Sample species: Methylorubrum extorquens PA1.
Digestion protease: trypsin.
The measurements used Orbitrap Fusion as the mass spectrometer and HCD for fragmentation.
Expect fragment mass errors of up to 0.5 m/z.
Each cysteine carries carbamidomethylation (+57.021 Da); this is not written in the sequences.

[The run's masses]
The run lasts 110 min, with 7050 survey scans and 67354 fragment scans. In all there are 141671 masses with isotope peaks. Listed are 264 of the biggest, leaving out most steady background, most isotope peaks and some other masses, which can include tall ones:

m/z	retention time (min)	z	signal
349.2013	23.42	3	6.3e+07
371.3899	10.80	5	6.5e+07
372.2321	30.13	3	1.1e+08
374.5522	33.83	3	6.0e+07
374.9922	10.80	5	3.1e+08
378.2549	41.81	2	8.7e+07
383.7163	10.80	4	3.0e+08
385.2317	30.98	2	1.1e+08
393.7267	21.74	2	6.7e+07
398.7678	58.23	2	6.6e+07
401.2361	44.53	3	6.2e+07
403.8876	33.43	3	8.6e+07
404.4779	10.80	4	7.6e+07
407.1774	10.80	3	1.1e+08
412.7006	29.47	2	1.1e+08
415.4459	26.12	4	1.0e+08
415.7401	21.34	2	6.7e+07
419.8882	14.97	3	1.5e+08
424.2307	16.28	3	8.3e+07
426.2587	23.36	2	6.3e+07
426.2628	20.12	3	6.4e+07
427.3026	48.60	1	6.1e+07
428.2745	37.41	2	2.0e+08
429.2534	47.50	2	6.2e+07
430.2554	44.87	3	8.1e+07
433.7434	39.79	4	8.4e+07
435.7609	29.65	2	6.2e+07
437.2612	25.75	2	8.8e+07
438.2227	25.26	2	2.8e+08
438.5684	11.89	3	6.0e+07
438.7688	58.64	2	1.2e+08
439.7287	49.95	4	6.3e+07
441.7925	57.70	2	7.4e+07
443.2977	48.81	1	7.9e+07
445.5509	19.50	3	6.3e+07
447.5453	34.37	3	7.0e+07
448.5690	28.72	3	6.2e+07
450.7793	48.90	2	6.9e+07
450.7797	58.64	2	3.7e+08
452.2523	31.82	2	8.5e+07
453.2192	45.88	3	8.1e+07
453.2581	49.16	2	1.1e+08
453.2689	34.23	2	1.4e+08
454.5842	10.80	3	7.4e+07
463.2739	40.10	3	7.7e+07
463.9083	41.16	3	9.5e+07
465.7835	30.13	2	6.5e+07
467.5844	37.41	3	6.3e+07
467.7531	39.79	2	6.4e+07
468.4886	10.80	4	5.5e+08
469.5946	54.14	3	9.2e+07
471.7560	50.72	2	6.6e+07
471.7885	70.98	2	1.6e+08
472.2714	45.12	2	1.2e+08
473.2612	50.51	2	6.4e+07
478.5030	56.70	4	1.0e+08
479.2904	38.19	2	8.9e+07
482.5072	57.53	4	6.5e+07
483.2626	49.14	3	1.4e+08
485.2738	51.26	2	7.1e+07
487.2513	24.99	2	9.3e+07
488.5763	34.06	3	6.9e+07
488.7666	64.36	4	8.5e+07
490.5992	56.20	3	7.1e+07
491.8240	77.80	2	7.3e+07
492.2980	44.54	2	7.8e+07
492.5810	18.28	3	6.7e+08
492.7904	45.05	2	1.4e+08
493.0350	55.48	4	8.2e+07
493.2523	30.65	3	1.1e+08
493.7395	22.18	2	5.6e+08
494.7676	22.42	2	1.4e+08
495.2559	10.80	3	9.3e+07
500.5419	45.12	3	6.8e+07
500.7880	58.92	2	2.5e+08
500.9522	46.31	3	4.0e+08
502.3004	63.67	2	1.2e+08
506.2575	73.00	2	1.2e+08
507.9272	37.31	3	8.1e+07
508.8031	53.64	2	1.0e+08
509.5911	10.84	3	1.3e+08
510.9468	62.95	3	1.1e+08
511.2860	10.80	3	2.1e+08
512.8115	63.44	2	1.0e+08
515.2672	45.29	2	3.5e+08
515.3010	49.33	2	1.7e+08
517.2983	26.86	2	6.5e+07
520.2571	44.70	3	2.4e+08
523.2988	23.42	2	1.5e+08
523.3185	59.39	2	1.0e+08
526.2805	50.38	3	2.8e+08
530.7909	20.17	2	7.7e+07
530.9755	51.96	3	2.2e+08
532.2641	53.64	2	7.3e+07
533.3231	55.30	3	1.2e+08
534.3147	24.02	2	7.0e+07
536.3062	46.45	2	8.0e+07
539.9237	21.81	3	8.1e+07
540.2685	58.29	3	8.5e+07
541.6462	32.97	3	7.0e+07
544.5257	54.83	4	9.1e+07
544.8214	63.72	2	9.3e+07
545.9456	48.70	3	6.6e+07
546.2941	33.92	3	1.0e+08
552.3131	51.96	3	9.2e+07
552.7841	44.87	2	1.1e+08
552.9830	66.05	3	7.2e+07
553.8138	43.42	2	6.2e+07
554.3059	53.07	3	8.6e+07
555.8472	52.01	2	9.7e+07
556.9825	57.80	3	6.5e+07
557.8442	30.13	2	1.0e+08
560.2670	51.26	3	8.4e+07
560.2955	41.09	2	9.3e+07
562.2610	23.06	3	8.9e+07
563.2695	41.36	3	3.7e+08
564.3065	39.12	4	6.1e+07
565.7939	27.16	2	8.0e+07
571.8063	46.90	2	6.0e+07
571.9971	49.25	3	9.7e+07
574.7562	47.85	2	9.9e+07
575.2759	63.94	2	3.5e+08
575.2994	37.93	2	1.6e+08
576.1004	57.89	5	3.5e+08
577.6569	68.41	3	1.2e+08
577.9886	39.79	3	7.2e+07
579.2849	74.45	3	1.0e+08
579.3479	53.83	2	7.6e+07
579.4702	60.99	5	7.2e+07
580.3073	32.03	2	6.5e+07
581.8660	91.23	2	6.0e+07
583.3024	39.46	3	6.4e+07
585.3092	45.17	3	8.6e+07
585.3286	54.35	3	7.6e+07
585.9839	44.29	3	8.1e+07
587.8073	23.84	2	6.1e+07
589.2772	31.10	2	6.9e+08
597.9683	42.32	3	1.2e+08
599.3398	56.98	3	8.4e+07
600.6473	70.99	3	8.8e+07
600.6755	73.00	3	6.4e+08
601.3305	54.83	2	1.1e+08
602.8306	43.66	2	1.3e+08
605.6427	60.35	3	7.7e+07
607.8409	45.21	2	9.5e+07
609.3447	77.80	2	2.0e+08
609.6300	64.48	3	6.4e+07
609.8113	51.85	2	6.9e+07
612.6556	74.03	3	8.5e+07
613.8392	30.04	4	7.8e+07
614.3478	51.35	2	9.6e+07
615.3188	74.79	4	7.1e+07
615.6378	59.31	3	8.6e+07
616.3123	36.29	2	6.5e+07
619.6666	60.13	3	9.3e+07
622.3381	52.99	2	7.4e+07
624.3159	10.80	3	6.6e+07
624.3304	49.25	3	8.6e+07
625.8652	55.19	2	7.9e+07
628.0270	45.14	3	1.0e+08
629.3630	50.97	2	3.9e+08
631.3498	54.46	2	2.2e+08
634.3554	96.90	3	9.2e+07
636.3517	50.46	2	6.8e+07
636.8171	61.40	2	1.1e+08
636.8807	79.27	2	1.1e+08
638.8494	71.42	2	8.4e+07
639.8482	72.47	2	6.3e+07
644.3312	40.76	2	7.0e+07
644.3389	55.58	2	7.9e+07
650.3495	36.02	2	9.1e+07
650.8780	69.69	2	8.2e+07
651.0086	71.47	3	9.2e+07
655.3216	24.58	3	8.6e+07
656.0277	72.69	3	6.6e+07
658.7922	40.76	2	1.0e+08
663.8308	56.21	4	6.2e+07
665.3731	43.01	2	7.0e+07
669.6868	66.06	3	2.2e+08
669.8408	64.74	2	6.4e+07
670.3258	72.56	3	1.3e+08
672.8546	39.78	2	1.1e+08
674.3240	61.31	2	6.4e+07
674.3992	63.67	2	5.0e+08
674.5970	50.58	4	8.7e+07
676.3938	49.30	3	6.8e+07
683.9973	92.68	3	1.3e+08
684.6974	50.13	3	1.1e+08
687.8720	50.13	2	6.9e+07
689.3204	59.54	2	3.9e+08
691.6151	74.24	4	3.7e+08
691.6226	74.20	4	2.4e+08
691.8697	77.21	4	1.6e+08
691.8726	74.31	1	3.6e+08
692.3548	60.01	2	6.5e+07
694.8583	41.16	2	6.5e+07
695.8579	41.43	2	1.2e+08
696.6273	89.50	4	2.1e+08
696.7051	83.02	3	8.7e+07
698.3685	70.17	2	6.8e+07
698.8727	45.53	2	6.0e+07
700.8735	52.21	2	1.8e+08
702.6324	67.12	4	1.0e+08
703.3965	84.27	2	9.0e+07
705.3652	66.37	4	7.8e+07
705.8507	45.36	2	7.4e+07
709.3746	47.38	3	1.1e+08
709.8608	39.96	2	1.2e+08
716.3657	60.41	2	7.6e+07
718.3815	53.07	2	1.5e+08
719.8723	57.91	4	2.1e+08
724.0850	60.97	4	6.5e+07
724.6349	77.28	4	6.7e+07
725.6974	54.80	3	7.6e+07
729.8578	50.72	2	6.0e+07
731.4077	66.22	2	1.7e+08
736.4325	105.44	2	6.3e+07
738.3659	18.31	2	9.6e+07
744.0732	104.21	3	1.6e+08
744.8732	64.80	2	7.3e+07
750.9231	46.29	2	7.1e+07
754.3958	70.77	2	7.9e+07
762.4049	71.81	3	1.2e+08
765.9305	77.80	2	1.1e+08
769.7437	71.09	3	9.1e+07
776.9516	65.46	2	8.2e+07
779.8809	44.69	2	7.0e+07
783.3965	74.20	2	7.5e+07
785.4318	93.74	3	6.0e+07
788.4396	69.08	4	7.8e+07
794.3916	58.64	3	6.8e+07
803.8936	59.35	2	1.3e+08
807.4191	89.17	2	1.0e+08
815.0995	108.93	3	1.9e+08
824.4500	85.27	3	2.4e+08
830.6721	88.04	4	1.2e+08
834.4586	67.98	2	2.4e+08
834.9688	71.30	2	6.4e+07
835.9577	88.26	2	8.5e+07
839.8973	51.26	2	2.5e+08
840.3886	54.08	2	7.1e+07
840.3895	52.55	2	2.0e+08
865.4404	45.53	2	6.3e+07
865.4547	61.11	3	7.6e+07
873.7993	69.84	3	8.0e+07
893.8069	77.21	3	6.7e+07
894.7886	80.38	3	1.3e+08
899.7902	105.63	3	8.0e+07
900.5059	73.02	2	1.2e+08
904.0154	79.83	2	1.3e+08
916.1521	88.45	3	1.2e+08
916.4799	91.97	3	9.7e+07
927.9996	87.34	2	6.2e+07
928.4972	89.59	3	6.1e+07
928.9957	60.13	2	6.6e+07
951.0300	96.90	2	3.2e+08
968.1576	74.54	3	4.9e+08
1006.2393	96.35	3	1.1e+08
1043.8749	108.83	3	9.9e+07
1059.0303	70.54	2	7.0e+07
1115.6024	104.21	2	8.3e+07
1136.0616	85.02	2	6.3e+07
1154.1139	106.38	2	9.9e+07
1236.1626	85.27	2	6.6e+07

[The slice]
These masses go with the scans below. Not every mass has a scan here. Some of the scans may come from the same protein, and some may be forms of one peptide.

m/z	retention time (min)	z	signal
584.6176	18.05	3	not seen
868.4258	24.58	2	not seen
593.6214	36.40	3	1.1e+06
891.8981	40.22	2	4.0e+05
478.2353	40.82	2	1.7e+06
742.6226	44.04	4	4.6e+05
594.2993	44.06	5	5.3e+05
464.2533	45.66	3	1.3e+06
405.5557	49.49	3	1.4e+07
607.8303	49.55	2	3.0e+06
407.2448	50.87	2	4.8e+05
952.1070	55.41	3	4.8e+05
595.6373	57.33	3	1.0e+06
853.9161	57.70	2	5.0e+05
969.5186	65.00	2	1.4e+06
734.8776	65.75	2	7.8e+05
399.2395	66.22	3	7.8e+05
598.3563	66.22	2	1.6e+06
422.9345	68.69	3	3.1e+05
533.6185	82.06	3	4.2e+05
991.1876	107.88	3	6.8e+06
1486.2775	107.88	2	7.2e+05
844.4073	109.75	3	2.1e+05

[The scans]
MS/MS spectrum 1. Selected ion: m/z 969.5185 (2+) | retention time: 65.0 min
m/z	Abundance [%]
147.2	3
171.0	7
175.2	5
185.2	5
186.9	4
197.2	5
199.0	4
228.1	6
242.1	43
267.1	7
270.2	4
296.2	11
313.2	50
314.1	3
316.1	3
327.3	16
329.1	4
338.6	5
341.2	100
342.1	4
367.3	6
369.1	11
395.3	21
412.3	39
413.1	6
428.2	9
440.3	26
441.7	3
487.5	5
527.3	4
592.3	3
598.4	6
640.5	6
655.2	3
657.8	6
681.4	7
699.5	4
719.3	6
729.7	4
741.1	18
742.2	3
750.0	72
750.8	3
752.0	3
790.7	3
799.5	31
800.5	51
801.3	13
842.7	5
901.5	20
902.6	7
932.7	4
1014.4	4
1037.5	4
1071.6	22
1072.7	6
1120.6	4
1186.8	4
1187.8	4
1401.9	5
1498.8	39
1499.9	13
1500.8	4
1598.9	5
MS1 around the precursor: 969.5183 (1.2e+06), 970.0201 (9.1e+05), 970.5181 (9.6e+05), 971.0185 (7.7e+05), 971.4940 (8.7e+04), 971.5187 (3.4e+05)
What each peak is: 175.2: y(1); 228.1: y(2)-H2O; 242.1: b(3); 313.2: a(4); 341.2: b(4); 412.3: a(5); 440.3: b(5); 487.5: y(4); 598.4: y(5)-H2O; 657.8: y(12)^2+; 741.1: y(14)-H2O^2+; 750.0: y(14)^2+; 799.5: y(15)^2+; 800.5: y(7); 801.3: y(7) iso1; 901.5: y(8); 902.6: y(8) iso1; 1037.5: b(11); 1071.6: y(10); 1072.7: y(10) iso1; 1120.6: b(12)-H2O; 1186.8: y(11); 1187.8: y(11) iso1; 1401.9: y(13); 1498.8: y(14); 1499.9: y(14) iso1
Shortlist:
  AGLVVPSQDGLTPSEQLAR (99%)
Source protein: Polyphosphate kinase (ppk, A0A1S1P539, Methylorubrum extorquens)

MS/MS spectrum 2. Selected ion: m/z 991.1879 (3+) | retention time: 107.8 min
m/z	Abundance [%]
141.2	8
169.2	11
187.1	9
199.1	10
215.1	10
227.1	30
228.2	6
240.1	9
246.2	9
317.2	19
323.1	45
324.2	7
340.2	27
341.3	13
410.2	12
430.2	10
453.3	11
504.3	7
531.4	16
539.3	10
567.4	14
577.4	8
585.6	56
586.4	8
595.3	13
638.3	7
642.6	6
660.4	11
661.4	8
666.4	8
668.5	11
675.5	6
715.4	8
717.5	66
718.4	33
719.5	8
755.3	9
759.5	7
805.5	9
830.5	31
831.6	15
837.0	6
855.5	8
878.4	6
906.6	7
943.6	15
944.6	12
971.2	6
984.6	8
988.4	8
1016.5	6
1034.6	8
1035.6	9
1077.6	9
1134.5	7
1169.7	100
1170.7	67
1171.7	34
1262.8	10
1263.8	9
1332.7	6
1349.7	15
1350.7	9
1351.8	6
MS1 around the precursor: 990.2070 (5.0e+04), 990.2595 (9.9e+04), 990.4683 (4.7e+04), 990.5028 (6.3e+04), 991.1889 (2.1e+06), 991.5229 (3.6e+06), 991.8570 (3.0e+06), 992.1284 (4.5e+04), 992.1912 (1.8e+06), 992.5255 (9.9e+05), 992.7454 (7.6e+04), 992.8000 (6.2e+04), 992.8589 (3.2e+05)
What each peak is: 215.1: b(2); 246.2: y(2); 317.2: y(3); 430.2: y(4); 531.4: y(5); 567.4: a(5) or b(11)^2+; 577.4: b(5)-H2O; 585.6: y(11)^2+; 595.3: b(5); 660.4: y(6); 717.5: y(7); 718.4: y(7) iso1; 759.5: b(15)^2+; 805.5: b(7); 830.5: y(8); 831.6: y(8) iso1; 855.5: y(17)^2+; 906.6: b(8); 943.6: y(9); 1016.5: b(10)-H2O; 1034.6: b(10); 1169.7: y(11); 1170.7: y(11) iso1; 1262.8: b(12) or b(25)-H2O^2+; 1349.7: b(13)
Shortlist:
  TLGCYPLTGAVESPAATLPEIIGETLAAR (99%)
Source protein: Sulfate adenylyltransferase subunit 2 (cysD, A9W4X2, Methylorubrum extorquens)

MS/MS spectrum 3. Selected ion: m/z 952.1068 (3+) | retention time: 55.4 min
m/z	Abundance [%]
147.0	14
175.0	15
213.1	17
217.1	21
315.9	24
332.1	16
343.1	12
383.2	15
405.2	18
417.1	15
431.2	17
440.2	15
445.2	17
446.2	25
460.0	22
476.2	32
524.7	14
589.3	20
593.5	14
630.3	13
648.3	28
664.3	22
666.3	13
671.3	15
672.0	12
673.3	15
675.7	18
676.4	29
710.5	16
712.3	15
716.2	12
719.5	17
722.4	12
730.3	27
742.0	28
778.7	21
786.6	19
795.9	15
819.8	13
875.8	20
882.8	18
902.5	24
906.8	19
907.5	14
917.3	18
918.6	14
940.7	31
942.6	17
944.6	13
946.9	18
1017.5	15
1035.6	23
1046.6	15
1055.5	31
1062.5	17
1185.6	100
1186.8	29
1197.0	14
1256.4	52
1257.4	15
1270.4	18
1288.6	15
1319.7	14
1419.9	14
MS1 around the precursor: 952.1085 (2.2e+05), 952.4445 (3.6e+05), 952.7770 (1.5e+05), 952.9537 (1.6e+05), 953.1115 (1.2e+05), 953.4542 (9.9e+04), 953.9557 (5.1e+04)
What each peak is: 175.0: y(1); 217.1: b(2); 405.2: y(3); 445.2: b(4); 476.2: y(4); 589.3: y(5); 676.4: y(6); 710.5: y(13)-H2O^2+; 719.5: y(13)^2+; 786.6: b(15)-H2O^2+; 1017.5: y(9)-H2O; 1035.6: y(9); 1055.5: y(19)^2+ or b(10)-NH3; 1270.4: y(23)^2+ or b(12)-H2O; 1288.6: b(12); 1319.7: y(24)^2+
Shortlist:
  SEVESDVVARDTEATETEETSLATER (99%)
Source protein: Polyphosphate kinase (ppk, A0A1S1P539, Methylorubrum extorquens)

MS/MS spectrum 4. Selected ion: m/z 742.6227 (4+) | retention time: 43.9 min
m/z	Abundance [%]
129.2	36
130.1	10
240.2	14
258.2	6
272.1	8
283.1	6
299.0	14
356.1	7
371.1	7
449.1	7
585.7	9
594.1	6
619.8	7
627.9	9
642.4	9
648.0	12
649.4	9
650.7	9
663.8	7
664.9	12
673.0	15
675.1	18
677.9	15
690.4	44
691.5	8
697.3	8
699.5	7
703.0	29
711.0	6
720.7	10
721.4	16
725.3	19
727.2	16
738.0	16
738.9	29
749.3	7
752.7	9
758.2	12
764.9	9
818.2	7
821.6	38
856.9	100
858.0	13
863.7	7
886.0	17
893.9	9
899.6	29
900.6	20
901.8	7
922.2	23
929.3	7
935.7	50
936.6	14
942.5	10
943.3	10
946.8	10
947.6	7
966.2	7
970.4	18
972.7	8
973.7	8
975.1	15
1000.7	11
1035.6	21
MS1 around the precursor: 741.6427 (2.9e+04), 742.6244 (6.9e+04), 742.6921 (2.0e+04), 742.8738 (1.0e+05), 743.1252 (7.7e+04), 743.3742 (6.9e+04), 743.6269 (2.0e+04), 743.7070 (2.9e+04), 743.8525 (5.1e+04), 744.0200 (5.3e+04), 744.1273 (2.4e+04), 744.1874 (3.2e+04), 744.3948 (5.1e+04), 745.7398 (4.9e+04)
What each peak is: 272.1: b(3); 649.4: y(12)^2+; 663.8: b(13)^2+; 690.4: y(20)^3+; 720.7: y(14)^2+; 752.7: y(22)^3+; 764.9: b(15)^2+; 821.6: y(16)^2+; 856.9: y(25)^3+; 886.0: y(17)^2+; 899.6: b(9) or y(26)^3+; 935.7: y(18)^2+; 942.5: y(27)^3+ or a(10); 966.2: y(28)^3+; 970.4: b(10)
Shortlist:
  AAEKPSEADAKVESDAAEAAREPVLEAGR (99%)
Source protein: Polyphosphate kinase (ppk, A0A1S1P539, Methylorubrum extorquens)

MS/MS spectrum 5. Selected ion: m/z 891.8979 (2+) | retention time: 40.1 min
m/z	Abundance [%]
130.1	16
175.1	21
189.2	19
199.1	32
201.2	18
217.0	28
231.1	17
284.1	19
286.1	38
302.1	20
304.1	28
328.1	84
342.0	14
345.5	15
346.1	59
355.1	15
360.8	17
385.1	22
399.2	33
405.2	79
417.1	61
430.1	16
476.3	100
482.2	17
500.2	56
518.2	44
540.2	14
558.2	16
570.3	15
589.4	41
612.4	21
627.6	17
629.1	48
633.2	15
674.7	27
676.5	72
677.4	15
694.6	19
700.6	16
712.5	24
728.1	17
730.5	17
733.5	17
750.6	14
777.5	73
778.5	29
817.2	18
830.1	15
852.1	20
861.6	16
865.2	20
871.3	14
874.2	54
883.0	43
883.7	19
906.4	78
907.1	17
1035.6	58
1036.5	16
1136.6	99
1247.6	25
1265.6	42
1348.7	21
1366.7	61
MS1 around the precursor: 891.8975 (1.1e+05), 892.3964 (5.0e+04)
Against scan 3, this peptide measures about 1071.52 Da lighter. Shared peaks include that scan's y(1), y(3), y(4), y(5), y(6) and y(9). Shifted by that mass: that scan's b(12) to 217.0 (b(2) here).
What each peak is: 175.1: y(1); 189.2: a(2); 199.1: b(2)-H2O; 217.0: b(2); 304.1: y(2); 328.1: b(3)-H2O; 346.1: b(3); 399.2: b(4)-H2O; 405.2: y(3); 417.1: b(4); 476.3: y(4); 500.2: b(5)-H2O; 518.2: b(5); 589.4: y(5); 629.1: b(6)-H2O; 676.5: y(6); 677.4: y(6) iso1; 777.5: y(7); 778.5: y(7) iso1; 883.0: precursor-H2O^2+; 883.7: precursor-NH3^2+; 906.4: y(8); 1035.6: y(9); 1036.5: y(9) iso1; 1136.6: y(10); 1247.6: y(11)-H2O; 1265.6: y(11); 1348.7: y(12)-H2O; 1366.7: y(12)
Shortlist:
  DTEATETEETSLATER (99%)
Source protein: Polyphosphate kinase (ppk, A0A1S1P539, Methylorubrum extorquens)

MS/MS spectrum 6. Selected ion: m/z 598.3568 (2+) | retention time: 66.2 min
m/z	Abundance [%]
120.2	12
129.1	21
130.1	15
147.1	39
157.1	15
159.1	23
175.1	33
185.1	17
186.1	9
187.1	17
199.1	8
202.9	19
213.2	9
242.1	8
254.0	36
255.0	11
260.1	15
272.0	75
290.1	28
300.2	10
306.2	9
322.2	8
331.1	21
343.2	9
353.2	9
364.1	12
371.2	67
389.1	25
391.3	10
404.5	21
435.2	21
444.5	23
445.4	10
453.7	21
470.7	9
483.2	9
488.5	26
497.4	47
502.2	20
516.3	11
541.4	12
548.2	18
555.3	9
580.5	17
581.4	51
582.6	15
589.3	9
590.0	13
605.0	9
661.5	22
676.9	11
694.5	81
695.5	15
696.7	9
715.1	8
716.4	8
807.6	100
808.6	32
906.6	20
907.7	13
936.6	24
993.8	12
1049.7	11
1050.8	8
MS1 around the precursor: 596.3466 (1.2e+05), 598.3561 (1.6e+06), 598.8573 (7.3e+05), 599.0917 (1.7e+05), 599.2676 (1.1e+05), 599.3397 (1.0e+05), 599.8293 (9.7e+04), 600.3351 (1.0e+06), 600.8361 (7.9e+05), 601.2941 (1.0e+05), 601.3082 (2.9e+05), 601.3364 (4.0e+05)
What each peak is: 129.1: y(1)-H2O; 147.1: y(1); 175.1: a(2); 185.1: b(2)-H2O; 242.1: y(2)-H2O; 260.1: y(2); 272.0: b(3)-H2O; 290.1: b(3); 331.1: y(3); 371.2: b(4)-H2O; 389.1: b(4); 444.5: y(4); 497.4: y(9)^2+; 502.2: b(5); 581.4: y(5); 582.6: y(5) iso1; 589.3: precursor-H2O^2+; 694.5: y(6); 695.5: y(6) iso1; 807.6: y(7); 808.6: y(7) iso1; 906.6: y(8); 907.7: y(8) iso1; 936.6: b(9); 993.8: y(9); 1049.7: b(10); 1050.8: b(10) iso1
Shortlist:
  DSSVLLHLALK (99%)
Source protein: Sulfate adenylyltransferase subunit 2 (cysD, A9W4X2, Methylorubrum extorquens)

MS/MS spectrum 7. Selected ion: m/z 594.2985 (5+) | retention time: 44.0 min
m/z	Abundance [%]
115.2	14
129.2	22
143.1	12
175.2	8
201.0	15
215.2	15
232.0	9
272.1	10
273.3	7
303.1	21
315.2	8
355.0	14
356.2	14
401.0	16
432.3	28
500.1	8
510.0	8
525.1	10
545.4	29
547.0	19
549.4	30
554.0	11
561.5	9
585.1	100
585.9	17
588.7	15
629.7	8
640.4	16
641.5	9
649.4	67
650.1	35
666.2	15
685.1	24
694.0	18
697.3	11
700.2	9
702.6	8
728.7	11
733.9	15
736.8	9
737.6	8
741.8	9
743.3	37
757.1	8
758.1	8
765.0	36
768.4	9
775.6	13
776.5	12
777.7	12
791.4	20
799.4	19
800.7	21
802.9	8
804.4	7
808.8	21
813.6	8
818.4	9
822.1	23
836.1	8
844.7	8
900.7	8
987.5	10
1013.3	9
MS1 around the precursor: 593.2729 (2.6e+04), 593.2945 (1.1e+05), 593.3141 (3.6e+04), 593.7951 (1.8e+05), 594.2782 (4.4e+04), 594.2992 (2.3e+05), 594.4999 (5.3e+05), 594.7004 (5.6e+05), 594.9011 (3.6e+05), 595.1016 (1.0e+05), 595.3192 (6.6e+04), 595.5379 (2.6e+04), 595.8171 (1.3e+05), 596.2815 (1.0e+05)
The same neutral mass as scan 4, in a different charge state and at about the same time. The peaks in common include that scan's b(3), b(15)^2+ and y(12)^2+.
What each peak is: 115.2: a(2); 143.1: b(2); 175.2: y(1); 215.2: y(2)-NH3; 232.0: y(2); 272.1: b(3); 303.1: y(3); 432.3: y(4); 545.4: y(5); 549.4: y(10)^2+; 585.1: y(11)^2+; 649.4: y(12)^2+; 743.3: b(22)^3+; 765.0: b(15)^2+; 800.7: b(16)^2+; 836.1: b(17)^2+; 900.7: b(18)^2+
Shortlist:
  AAEKPSEADAKVESDAAEAAREPVLEAGR (99%)
Source protein: Polyphosphate kinase (ppk, A0A1S1P539, Methylorubrum extorquens)

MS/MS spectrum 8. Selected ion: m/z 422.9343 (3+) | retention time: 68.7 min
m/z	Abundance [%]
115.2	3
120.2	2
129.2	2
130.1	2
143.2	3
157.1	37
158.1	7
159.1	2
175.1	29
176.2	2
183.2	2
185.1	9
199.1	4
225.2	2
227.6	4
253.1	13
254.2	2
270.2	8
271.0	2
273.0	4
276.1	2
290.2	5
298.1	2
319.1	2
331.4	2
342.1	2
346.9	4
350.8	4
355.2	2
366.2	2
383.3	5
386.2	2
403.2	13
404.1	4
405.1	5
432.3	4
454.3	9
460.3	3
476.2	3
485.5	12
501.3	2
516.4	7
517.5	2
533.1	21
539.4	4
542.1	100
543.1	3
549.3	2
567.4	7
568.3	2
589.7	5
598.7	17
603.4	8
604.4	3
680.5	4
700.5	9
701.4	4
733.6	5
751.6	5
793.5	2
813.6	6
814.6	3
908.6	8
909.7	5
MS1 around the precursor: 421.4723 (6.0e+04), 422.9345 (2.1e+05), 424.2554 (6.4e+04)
What each peak is: 157.1: a(2) or y(1)-H2O; 175.1: y(1); 185.1: b(2); 270.2: a(3); 290.2: y(2); 350.8: y(6)^2+; 403.2: y(3); 404.1: y(3) iso1; 454.3: b(4); 485.5: y(8)^2+; 516.4: y(4); 517.5: y(4) iso1; 533.1: y(9)-H2O^2+; 542.1: y(9)^2+; 567.4: b(5); 568.3: b(5) iso1; 598.7: y(10)^2+; 603.4: y(5); 604.4: y(5) iso1; 700.5: y(6); 701.4: y(6) iso1; 751.6: b(7); 813.6: y(7); 814.6: y(7) iso1
Shortlist:
  ALIRLPSLLDR (99%)
Source protein: Polyphosphate kinase (ppk, A0A1S1P539, Methylorubrum extorquens)

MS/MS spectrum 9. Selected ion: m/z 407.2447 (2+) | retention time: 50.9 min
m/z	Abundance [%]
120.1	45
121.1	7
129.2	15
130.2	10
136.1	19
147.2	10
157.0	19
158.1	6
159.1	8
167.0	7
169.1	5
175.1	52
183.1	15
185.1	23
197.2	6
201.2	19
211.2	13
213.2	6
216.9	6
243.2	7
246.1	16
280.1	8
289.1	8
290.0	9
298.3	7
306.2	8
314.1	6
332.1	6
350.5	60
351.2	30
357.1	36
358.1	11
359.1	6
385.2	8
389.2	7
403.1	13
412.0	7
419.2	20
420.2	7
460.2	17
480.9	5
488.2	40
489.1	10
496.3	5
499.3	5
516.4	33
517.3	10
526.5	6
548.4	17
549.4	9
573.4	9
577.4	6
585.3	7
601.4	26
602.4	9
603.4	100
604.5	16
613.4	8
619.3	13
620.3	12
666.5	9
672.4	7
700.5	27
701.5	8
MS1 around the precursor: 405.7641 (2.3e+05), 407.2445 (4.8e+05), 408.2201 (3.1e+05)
Against scan 8, this peptide measures about 453.31 Da lighter. The peaks in common include scan 8's y(1), y(2), y(3), y(4), y(5), y(6) and y(6)^2+. Shifted by that mass: that scan's b(7) to 298.3 (b(3) here).
What each peak is: 157.0: y(1)-H2O; 175.1: y(1); 183.1: a(2); 211.2: b(2); 280.1: b(3)-H2O; 290.0: y(2); 298.3: b(3); 350.5: y(6)^2+; 385.2: y(3)-H2O; 403.1: y(3); 499.3: y(4)-NH3; 516.4: y(4); 517.3: y(4) iso1; 585.3: y(5)-H2O; 603.4: y(5); 604.5: y(5) iso1; 700.5: y(6); 701.5: y(6) iso1
Shortlist:
  LPSLLDR (98%)
Source protein: Polyphosphate kinase (ppk, A0A1S1P539, Methylorubrum extorquens)

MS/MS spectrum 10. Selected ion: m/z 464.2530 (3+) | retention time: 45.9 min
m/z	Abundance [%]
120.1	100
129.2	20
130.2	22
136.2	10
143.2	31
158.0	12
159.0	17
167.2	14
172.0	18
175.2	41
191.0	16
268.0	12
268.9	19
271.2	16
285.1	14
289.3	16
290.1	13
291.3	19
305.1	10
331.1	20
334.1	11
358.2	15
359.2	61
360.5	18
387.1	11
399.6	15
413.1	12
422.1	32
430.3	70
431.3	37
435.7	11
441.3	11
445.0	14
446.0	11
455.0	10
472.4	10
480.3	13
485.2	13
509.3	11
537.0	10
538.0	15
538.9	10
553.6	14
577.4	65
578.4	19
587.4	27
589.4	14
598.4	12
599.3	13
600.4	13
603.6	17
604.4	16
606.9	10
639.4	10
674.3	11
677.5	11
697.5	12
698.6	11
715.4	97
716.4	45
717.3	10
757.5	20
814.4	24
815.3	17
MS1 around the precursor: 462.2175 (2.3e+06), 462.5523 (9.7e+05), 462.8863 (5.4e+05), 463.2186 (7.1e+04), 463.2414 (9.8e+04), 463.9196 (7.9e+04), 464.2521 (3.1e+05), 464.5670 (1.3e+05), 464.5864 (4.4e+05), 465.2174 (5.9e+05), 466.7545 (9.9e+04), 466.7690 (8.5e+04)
What each peak is: 120.1: immonium F; 175.2: y(1); 271.2: y(2)-NH3; 289.3: y(5)^2+; 358.2: b(7)^2+; 359.2: y(3); 430.3: y(4); 577.4: y(5); 578.4: y(5) iso1; 639.4: y(12)^2+; 715.4: b(7); 716.4: b(7) iso1; 814.4: b(8)
Shortlist:
  IRESGGDVFAAIR (99%)
Source protein: Polyphosphate kinase (ppk, A0A1S1P539, Methylorubrum extorquens)

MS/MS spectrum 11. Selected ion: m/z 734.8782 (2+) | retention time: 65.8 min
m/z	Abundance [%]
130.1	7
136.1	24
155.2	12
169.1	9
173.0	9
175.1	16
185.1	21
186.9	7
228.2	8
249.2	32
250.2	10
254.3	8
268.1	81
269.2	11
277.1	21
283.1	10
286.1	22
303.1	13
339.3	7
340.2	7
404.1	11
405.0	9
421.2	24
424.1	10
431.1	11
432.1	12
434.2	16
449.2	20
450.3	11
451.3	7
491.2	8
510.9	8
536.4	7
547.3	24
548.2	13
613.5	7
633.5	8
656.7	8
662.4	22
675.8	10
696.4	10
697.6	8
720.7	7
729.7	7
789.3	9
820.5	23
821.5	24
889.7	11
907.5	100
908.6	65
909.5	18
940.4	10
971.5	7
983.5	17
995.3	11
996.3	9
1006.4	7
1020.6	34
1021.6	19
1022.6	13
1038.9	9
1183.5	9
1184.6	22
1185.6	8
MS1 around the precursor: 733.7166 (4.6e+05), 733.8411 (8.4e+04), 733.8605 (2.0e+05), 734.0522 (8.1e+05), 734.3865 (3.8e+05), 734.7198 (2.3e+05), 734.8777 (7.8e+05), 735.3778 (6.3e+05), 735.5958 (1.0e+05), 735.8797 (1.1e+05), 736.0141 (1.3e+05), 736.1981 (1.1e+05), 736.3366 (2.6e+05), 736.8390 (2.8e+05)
What each peak is: 136.1: immonium Y; 155.2: b(2)-H2O; 173.0: b(2); 175.1: y(1); 268.1: b(3)-H2O; 286.1: b(3); 303.1: y(2); 421.2: a(4); 431.1: b(4)-H2O; 434.2: y(3); 449.2: b(4); 510.9: y(9)^2+; 547.3: y(4); 662.4: y(5); 820.5: y(7); 907.5: y(8); 908.6: y(8) iso1; 1020.6: y(9); 1021.6: y(9) iso1; 1183.5: y(10)
Shortlist:
  ATLYISSADLMQR (99%)
Source protein: Polyphosphate kinase (ppk, A0A1S1P539, Methylorubrum extorquens)

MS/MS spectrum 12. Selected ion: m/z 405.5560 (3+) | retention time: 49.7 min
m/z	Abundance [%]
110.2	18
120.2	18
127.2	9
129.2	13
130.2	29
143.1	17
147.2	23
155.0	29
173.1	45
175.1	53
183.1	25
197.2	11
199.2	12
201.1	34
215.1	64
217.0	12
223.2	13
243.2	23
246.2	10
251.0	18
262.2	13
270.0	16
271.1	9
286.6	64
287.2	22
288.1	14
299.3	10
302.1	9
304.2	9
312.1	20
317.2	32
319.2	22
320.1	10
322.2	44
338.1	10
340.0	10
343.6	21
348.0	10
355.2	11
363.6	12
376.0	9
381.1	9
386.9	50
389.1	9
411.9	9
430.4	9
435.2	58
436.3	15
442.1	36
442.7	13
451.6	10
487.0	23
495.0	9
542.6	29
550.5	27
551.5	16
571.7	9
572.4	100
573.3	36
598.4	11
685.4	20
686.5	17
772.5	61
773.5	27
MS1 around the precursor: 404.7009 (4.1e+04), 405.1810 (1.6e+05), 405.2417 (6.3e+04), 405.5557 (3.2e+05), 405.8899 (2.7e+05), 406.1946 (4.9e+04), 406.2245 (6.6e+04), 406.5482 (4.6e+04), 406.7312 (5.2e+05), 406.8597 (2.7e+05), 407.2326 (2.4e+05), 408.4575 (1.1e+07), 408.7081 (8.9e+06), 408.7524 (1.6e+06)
What each peak is: 110.2: immonium H; 120.2: immonium F; 175.1: y(1); 215.1: a(2); 243.2: b(2); 304.2: y(2)-H2O; 322.2: y(2); 386.9: y(6)^2+; 435.2: y(3); 436.3: y(3) iso1; 451.6: y(7)^2+; 487.0: y(8)^2+; 572.4: y(4); 573.3: y(4) iso1; 685.4: y(5); 772.5: y(6); 773.5: y(6) iso1
Shortlist:
  LEAESIHIFR (99%)
Source protein: Sulfate adenylyltransferase subunit 2 (cysD, A9W4X2, Methylorubrum extorquens)

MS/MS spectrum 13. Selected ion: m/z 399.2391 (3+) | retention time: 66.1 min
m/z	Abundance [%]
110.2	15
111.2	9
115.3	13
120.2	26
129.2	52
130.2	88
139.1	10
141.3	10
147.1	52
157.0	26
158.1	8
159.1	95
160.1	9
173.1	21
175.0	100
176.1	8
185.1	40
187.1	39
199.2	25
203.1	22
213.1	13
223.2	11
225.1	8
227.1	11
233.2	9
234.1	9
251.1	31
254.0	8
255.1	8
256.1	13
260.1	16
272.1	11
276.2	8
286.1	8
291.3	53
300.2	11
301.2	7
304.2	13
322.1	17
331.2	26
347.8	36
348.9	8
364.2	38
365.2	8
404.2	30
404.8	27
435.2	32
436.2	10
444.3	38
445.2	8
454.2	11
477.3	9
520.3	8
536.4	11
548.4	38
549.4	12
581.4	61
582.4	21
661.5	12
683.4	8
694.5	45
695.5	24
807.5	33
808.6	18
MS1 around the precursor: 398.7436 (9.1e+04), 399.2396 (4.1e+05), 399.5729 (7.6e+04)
The same neutral mass as scan 6, at another charge and at about the same time. Recurring here: scan 6's y(1), y(2), y(3), y(4), y(5), y(6) and y(7).
What each peak is: 129.2: y(1)-H2O; 147.1: y(1); 175.0: a(2); 203.1: b(2); 260.1: y(2); 272.1: b(3)-H2O; 291.3: y(5)^2+; 331.2: y(3); 347.8: y(6)^2+; 404.2: y(7)^2+; 444.3: y(4); 445.2: y(4) iso1; 581.4: y(5); 582.4: y(5) iso1; 694.5: y(6); 695.5: y(6) iso1; 807.5: y(7); 808.6: y(7) iso1
Shortlist:
  DSSVLLHLALK (99%)
Source protein: Sulfate adenylyltransferase subunit 2 (cysD, A9W4X2, Methylorubrum extorquens)

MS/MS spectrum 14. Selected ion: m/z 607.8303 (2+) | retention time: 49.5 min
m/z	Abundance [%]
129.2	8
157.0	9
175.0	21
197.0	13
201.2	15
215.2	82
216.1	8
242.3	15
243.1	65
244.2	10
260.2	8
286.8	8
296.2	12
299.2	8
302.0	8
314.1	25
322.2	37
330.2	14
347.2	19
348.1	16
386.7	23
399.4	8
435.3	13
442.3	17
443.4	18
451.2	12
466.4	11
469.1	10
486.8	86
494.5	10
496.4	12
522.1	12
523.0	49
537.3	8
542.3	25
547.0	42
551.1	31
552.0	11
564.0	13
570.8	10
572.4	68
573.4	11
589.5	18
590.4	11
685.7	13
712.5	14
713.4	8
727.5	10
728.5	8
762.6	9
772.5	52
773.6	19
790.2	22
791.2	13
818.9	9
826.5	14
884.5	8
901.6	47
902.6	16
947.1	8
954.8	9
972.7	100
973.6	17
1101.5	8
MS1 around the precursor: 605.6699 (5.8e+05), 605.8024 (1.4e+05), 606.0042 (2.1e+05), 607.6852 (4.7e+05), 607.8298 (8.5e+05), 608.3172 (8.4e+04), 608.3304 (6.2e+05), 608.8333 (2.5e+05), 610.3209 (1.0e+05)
Same neutral mass as scan 12, at another charge and at about the same time. Shared peaks include scan 12's b(2), y(1), y(2), y(3), y(4), y(5), y(6) and y(8)^2+.
What each peak is: 175.0: y(1); 215.2: a(2); 243.1: b(2); 296.2: b(3)-H2O; 314.1: b(3); 322.2: y(2); 435.3: y(3); 443.4: b(4); 486.8: y(8)^2+; 551.1: y(9)^2+; 572.4: y(4); 573.4: y(4) iso1; 685.7: y(5); 772.5: y(6); 773.6: y(6) iso1; 884.5: y(7)-NH3; 901.6: y(7); 902.6: y(7) iso1; 972.7: y(8); 973.6: y(8) iso1; 1101.5: y(9)
Shortlist:
  LEAESIHIFR (99%)
Source protein: Sulfate adenylyltransferase subunit 2 (cysD, A9W4X2, Methylorubrum extorquens)

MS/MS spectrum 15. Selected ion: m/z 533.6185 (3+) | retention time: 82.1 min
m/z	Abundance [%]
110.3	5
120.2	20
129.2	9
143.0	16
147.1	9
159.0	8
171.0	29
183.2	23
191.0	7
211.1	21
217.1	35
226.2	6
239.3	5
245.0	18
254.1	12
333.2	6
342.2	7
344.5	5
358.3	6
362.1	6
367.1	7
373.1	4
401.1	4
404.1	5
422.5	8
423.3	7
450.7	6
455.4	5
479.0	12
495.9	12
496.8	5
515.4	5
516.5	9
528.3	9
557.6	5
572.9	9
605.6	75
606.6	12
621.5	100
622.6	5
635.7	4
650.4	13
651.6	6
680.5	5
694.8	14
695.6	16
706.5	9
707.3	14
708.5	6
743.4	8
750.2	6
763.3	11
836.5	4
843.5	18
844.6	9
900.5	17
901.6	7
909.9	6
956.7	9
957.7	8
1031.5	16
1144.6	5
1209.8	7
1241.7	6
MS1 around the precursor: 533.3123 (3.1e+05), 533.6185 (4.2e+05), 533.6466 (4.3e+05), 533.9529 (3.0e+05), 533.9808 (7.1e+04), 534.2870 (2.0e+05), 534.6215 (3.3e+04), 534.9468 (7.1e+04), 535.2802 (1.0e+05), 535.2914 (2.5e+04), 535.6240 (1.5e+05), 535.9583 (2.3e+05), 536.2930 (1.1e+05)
What each peak is: 120.2: immonium F; 147.1: y(1); 159.0: immonium W; 183.2: a(2); 211.1: b(2); 333.2: y(2); 358.3: b(3); 450.7: y(7)^2+; 455.4: b(4); 495.9: y(12)^3+; 516.5: y(8)^2+; 572.9: y(9)^2+; 621.5: y(10)^2+; 650.4: y(5); 651.6: y(5) iso1; 694.8: y(11)^2+; 743.4: y(12)^2+; 763.3: y(6); 836.5: b(7); 900.5: y(7); 901.6: y(7) iso1; 1031.5: y(8); 1144.6: y(9); 1241.7: y(10)
Shortlist:
  LPFPLMHIDTTWK (99%)
Source protein: Sulfate adenylyltransferase subunit 2 (cysD, A9W4X2, Methylorubrum extorquens)

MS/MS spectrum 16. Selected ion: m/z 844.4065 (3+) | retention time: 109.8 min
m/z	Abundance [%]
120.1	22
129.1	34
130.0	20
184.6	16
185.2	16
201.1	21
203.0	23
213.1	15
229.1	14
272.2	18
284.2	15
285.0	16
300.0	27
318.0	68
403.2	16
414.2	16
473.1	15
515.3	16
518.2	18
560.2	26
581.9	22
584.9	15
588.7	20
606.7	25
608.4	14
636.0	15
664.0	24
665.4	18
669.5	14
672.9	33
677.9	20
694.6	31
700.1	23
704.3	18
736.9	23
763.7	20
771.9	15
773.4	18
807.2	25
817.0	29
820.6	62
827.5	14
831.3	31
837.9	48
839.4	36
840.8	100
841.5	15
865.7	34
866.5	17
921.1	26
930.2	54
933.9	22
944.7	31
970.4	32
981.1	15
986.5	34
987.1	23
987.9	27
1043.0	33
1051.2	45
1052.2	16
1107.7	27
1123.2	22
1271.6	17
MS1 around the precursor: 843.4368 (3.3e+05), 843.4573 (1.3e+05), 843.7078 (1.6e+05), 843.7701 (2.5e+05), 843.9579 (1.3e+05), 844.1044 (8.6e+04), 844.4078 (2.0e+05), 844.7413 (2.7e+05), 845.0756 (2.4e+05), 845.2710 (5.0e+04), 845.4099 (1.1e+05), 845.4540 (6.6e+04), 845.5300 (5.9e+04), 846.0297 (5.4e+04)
What each peak is: 120.1: immonium F; 129.1: y(1)-H2O; 203.0: b(2); 300.0: b(3)-H2O; 318.0: b(3); 560.2: b(5); 694.6: y(6); 831.3: y(7); 865.7: y(15)^2+; 930.2: y(16)^2+; 944.7: y(8); 986.5: y(17)^2+; 1051.2: y(18)^2+; 1107.7: y(19)^2+; 1271.6: y(11)
Shortlist:
  DSDLEIEEEAEDLVLHFESAIK (90%)
Source protein: Polyphosphate kinase (ppk, A0A1S1P539, Methylorubrum extorquens)

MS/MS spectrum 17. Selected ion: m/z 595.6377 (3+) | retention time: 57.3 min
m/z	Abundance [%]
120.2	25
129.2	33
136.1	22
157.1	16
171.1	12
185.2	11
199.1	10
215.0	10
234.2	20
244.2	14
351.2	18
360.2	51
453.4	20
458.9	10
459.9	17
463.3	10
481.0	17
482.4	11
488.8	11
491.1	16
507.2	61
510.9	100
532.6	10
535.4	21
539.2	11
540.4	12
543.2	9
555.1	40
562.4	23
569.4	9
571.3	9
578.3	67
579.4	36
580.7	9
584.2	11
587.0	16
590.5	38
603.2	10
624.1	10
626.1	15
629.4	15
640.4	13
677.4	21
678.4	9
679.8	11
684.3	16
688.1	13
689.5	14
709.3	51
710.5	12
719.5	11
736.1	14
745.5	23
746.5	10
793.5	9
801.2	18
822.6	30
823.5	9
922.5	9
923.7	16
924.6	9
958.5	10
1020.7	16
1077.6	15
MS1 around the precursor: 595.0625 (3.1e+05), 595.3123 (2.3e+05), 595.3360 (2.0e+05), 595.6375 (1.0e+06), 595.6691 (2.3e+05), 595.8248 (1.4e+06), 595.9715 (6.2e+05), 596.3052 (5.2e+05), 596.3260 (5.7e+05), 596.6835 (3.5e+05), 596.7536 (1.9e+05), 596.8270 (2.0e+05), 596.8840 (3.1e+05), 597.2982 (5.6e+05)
What each peak is: 120.2: immonium F; 136.1: immonium Y; 157.1: y(1)-H2O; 360.2: y(4); 507.2: y(5); 539.2: b(5); 555.1: b(9)^2+; 578.3: y(6); 624.1: y(11)^2+; 677.4: y(7); 678.4: y(7) iso1; 684.3: b(6)-H2O; 688.1: y(12)^2+; 745.5: y(13)^2+
Shortlist:
  (pyro)-QALDKYKYDVAFGGAR (99%)
Source protein: Sulfate adenylyltransferase subunit 2 (cysD, A9W4X2, Methylorubrum extorquens)

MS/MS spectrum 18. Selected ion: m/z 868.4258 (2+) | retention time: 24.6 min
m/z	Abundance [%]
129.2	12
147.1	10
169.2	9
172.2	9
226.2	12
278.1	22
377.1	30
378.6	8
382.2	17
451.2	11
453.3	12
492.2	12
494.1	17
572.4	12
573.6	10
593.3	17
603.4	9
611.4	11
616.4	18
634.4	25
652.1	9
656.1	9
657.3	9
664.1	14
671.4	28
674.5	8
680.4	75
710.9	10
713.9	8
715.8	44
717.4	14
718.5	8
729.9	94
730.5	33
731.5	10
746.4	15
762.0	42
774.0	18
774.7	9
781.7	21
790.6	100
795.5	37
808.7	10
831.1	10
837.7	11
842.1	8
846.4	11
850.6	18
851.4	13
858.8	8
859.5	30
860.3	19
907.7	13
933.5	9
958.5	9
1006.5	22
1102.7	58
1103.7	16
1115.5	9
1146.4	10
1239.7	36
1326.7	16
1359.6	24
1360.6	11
What each peak is: 129.2: a(2) or y(1)-H2O; 147.1: y(1); 278.1: y(2); 377.1: y(3); 382.2: a(5); 492.2: y(4); 593.3: y(5); 616.4: b(7)-H2O; 634.4: b(7); 664.1: y(12)^2+; 680.4: b(14)^2+; 729.9: b(15)^2+; 730.5: y(6); 731.5: y(6) iso1; 762.0: y(14)^2+; 790.6: y(15)^2+; 795.5: b(16)^2+; 859.5: precursor-H2O^2+; 907.7: b(10); 958.5: y(8); 1006.5: b(11); 1102.7: y(10); 1103.7: y(10) iso1; 1239.7: y(11); 1326.7: y(12); 1359.6: b(14); 1360.6: b(14) iso1
Shortlist:
  GVGPVSHGSEVHTDVMK (99%)
Source protein: Sulfate adenylyltransferase subunit 2 (cysD, A9W4X2, Methylorubrum extorquens)

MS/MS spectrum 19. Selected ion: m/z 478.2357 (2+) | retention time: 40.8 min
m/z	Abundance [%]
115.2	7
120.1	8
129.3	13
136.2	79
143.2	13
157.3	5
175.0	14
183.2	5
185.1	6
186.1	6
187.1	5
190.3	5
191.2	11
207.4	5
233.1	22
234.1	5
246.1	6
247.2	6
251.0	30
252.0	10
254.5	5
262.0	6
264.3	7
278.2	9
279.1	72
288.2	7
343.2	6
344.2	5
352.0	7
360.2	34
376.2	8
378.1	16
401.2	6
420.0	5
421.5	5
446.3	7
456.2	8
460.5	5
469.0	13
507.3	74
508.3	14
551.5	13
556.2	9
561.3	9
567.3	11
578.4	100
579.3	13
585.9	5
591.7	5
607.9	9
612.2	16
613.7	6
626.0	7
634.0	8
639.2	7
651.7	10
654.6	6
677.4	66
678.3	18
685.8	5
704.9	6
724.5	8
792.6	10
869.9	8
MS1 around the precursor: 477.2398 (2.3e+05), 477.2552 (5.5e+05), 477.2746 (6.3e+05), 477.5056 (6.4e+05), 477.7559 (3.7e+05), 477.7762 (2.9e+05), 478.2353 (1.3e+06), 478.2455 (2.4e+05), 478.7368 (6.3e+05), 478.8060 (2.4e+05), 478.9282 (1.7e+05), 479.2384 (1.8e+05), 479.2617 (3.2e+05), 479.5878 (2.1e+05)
Relative to scan 17, this peptide measures about 829.43 Da lighter. Shared peaks include scan 17's y(4), y(5), y(6) and y(7).
What each peak is: 120.1: immonium F; 175.0: y(1); 246.1: y(2); 251.0: a(2); 279.1: b(2); 343.2: y(4)-NH3; 360.2: y(4); 378.1: b(3); 507.3: y(5); 508.3: y(5) iso1; 561.3: y(6)-NH3; 578.4: y(6); 579.3: y(6) iso1; 677.4: y(7); 678.3: y(7) iso1
Shortlist:
  YDVAFGGAR (99%)
Source protein: Sulfate adenylyltransferase subunit 2 (cysD, A9W4X2, Methylorubrum extorquens)

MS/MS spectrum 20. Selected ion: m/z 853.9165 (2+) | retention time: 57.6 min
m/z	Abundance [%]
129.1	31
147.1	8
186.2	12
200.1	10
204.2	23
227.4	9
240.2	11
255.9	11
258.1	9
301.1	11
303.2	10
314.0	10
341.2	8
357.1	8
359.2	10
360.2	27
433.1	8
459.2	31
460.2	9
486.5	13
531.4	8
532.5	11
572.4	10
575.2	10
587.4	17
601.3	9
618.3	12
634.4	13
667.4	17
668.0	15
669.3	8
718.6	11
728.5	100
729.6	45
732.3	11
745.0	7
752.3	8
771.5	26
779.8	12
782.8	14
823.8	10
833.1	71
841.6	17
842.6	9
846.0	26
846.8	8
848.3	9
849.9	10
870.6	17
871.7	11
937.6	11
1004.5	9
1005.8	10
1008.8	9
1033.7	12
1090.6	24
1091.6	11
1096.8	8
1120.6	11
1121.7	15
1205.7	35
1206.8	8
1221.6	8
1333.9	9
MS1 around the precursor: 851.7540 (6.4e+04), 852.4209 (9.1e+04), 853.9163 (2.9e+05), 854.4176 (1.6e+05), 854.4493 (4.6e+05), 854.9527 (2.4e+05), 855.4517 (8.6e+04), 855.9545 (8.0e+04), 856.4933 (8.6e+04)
What each peak is: 129.1: b(2); 200.1: b(3); 301.1: b(4); 433.1: y(3); 459.2: a(6); 532.5: y(4); 728.5: y(6); 729.6: y(6) iso1; 841.6: y(7); 842.6: y(7) iso1; 848.3: b(9)-H2O; 1004.5: y(8)
Shortlist:
  GAATGETDYIPVVEER (99%)
Source protein: YsnF/AvaK domain-containing protein (KEC54_21560, A0AAX3WEJ3, Methylorubrum extorquens)

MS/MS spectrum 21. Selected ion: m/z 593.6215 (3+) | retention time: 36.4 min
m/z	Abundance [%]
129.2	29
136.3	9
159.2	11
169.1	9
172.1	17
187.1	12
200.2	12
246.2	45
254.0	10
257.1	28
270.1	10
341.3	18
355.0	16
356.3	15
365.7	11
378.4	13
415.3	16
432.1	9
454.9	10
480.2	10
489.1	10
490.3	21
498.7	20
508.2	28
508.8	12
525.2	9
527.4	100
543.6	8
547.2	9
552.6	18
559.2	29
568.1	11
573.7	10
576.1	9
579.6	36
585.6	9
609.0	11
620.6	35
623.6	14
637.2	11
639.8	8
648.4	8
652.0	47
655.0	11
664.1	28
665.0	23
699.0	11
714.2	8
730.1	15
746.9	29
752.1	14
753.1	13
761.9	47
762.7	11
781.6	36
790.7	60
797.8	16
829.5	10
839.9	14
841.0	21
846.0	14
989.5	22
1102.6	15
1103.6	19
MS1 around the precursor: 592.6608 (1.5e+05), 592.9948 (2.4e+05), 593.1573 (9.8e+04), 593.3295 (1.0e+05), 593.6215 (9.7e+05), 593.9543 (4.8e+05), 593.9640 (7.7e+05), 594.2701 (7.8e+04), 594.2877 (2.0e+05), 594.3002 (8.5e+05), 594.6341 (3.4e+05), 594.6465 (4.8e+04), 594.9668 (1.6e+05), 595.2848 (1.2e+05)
Relative to scan 18, the neutral mass is about 43.01 Da heavier. Shared peaks include scan 18's y(10), y(12)^2+, y(14)^2+ and y(15)^2+.
What each peak is: 129.2: y(1)-H2O or b(3)^2+; 172.1: a(2); 200.2: b(2); 257.1: b(3); 415.3: y(7)^2+; 480.2: y(8)^2+; 525.2: b(11)^2+; 527.4: y(15)^3+; 620.6: y(11)^2+; 664.1: y(12)^2+; 761.9: y(14)^2+; 790.7: y(15)^2+; 829.5: y(7); 839.9: y(16)^2+; 1102.6: y(10)
Shortlist:
  (carb)-GVGPVSHGSEVHTDVMK (85%)
Source protein: Sulfate adenylyltransferase subunit 2 (cysD, A9W4X2, Methylorubrum extorquens)

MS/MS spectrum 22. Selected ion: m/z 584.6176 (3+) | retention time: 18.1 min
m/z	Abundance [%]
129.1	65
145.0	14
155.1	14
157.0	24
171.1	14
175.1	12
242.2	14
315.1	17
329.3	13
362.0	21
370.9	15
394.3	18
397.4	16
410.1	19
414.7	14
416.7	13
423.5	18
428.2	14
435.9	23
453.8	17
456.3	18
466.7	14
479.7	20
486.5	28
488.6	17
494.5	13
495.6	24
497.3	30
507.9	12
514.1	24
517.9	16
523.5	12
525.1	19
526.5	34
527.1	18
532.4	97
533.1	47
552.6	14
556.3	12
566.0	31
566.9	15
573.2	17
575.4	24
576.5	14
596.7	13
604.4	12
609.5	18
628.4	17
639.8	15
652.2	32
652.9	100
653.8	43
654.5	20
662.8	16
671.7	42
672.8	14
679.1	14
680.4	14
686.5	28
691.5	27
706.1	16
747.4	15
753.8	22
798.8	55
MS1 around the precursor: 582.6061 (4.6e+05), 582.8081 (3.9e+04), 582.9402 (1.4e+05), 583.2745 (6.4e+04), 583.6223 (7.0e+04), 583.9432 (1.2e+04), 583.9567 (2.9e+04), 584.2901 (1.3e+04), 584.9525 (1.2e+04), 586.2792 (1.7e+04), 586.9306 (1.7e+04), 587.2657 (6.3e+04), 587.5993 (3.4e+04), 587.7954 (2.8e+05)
Compared with scan 18, the neutral mass is about 15.99 Da heavier. Shared peaks include that scan's b(14)^2+. Moved by the same mass, divided by the ion's charge: scan 18's y(12)^2+ to 671.7, y(15)^2+ to 798.8.
What each peak is: 129.1: a(2) or y(1)-H2O; 157.0: b(2); 497.3: b(6); 566.0: y(16)^3+; 628.4: y(11)^2+; 671.7: y(12)^2+; 680.4: b(14)^2+; 798.8: y(15)^2+
Shortlist:
  GVGPVSHGSEVHTDVM(ox)K (85%)
Source protein: Sulfate adenylyltransferase subunit 2 (cysD, A9W4X2, Methylorubrum extorquens)

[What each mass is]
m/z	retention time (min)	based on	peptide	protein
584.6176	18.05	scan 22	GVGPVSHGSEVHTDVM(ox)K	cysD
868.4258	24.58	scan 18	GVGPVSHGSEVHTDVMK	cysD
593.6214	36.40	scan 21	(carb)-GVGPVSHGSEVHTDVMK	cysD
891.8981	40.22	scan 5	DTEATETEETSLATER	ppk
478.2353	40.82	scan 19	YDVAFGGAR	cysD
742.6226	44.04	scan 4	AAEKPSEADAKVESDAAEAAREPVLEAGR	ppk
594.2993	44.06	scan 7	AAEKPSEADAKVESDAAEAAREPVLEAGR	ppk
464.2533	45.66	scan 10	IRESGGDVFAAIR	ppk
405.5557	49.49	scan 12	LEAESIHIFR	cysD
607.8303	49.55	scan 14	LEAESIHIFR	cysD
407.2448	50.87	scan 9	LPSLLDR	ppk
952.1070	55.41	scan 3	SEVESDVVARDTEATETEETSLATER	ppk
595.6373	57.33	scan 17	(pyro)-QALDKYKYDVAFGGAR	cysD
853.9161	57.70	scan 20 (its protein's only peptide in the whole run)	GAATGETDYIPVVEER	YsnF/AvaK domain-containing protein (A0AAX3WEJ3) (rests on one peptide)
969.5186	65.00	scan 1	AGLVVPSQDGLTPSEQLAR	ppk
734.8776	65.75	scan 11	ATLYISSADLMQR	ppk
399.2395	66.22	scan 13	DSSVLLHLALK	cysD
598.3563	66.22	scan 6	DSSVLLHLALK	cysD
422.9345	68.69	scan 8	ALIRLPSLLDR	ppk
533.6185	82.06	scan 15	LPFPLMHIDTTWK	cysD
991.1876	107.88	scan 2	TLGCYPLTGAVESPAATLPEIIGETLAAR	cysD
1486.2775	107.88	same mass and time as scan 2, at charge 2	TLGCYPLTGAVESPAATLPEIIGETLAAR	cysD
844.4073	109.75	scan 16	DSDLEIEEEAEDLVLHFESAIK	ppk

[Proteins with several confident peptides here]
- Scans 1, 3, 4, 5, 7, 8, 9, 10, 11 and 16: 9 peptides of Polyphosphate kinase (ppk, A0A1S1P539, Methylorubrum extorquens). These scans cover residues 2-27, 50-78, 143-161, 253-263, 309-330, 401-413 and 685-697 of its 788 residues.
- Scans 2, 6, 12, 13, 14, 15, 17, 18, 19, 21 and 22: 7 peptides of Sulfate adenylyltransferase subunit 2 (cysD, A9W4X2, Methylorubrum extorquens). These scans cover residues 19-28, 46-56, 63-75, 106-122, 128-143 and 255-283 of its 309 residues.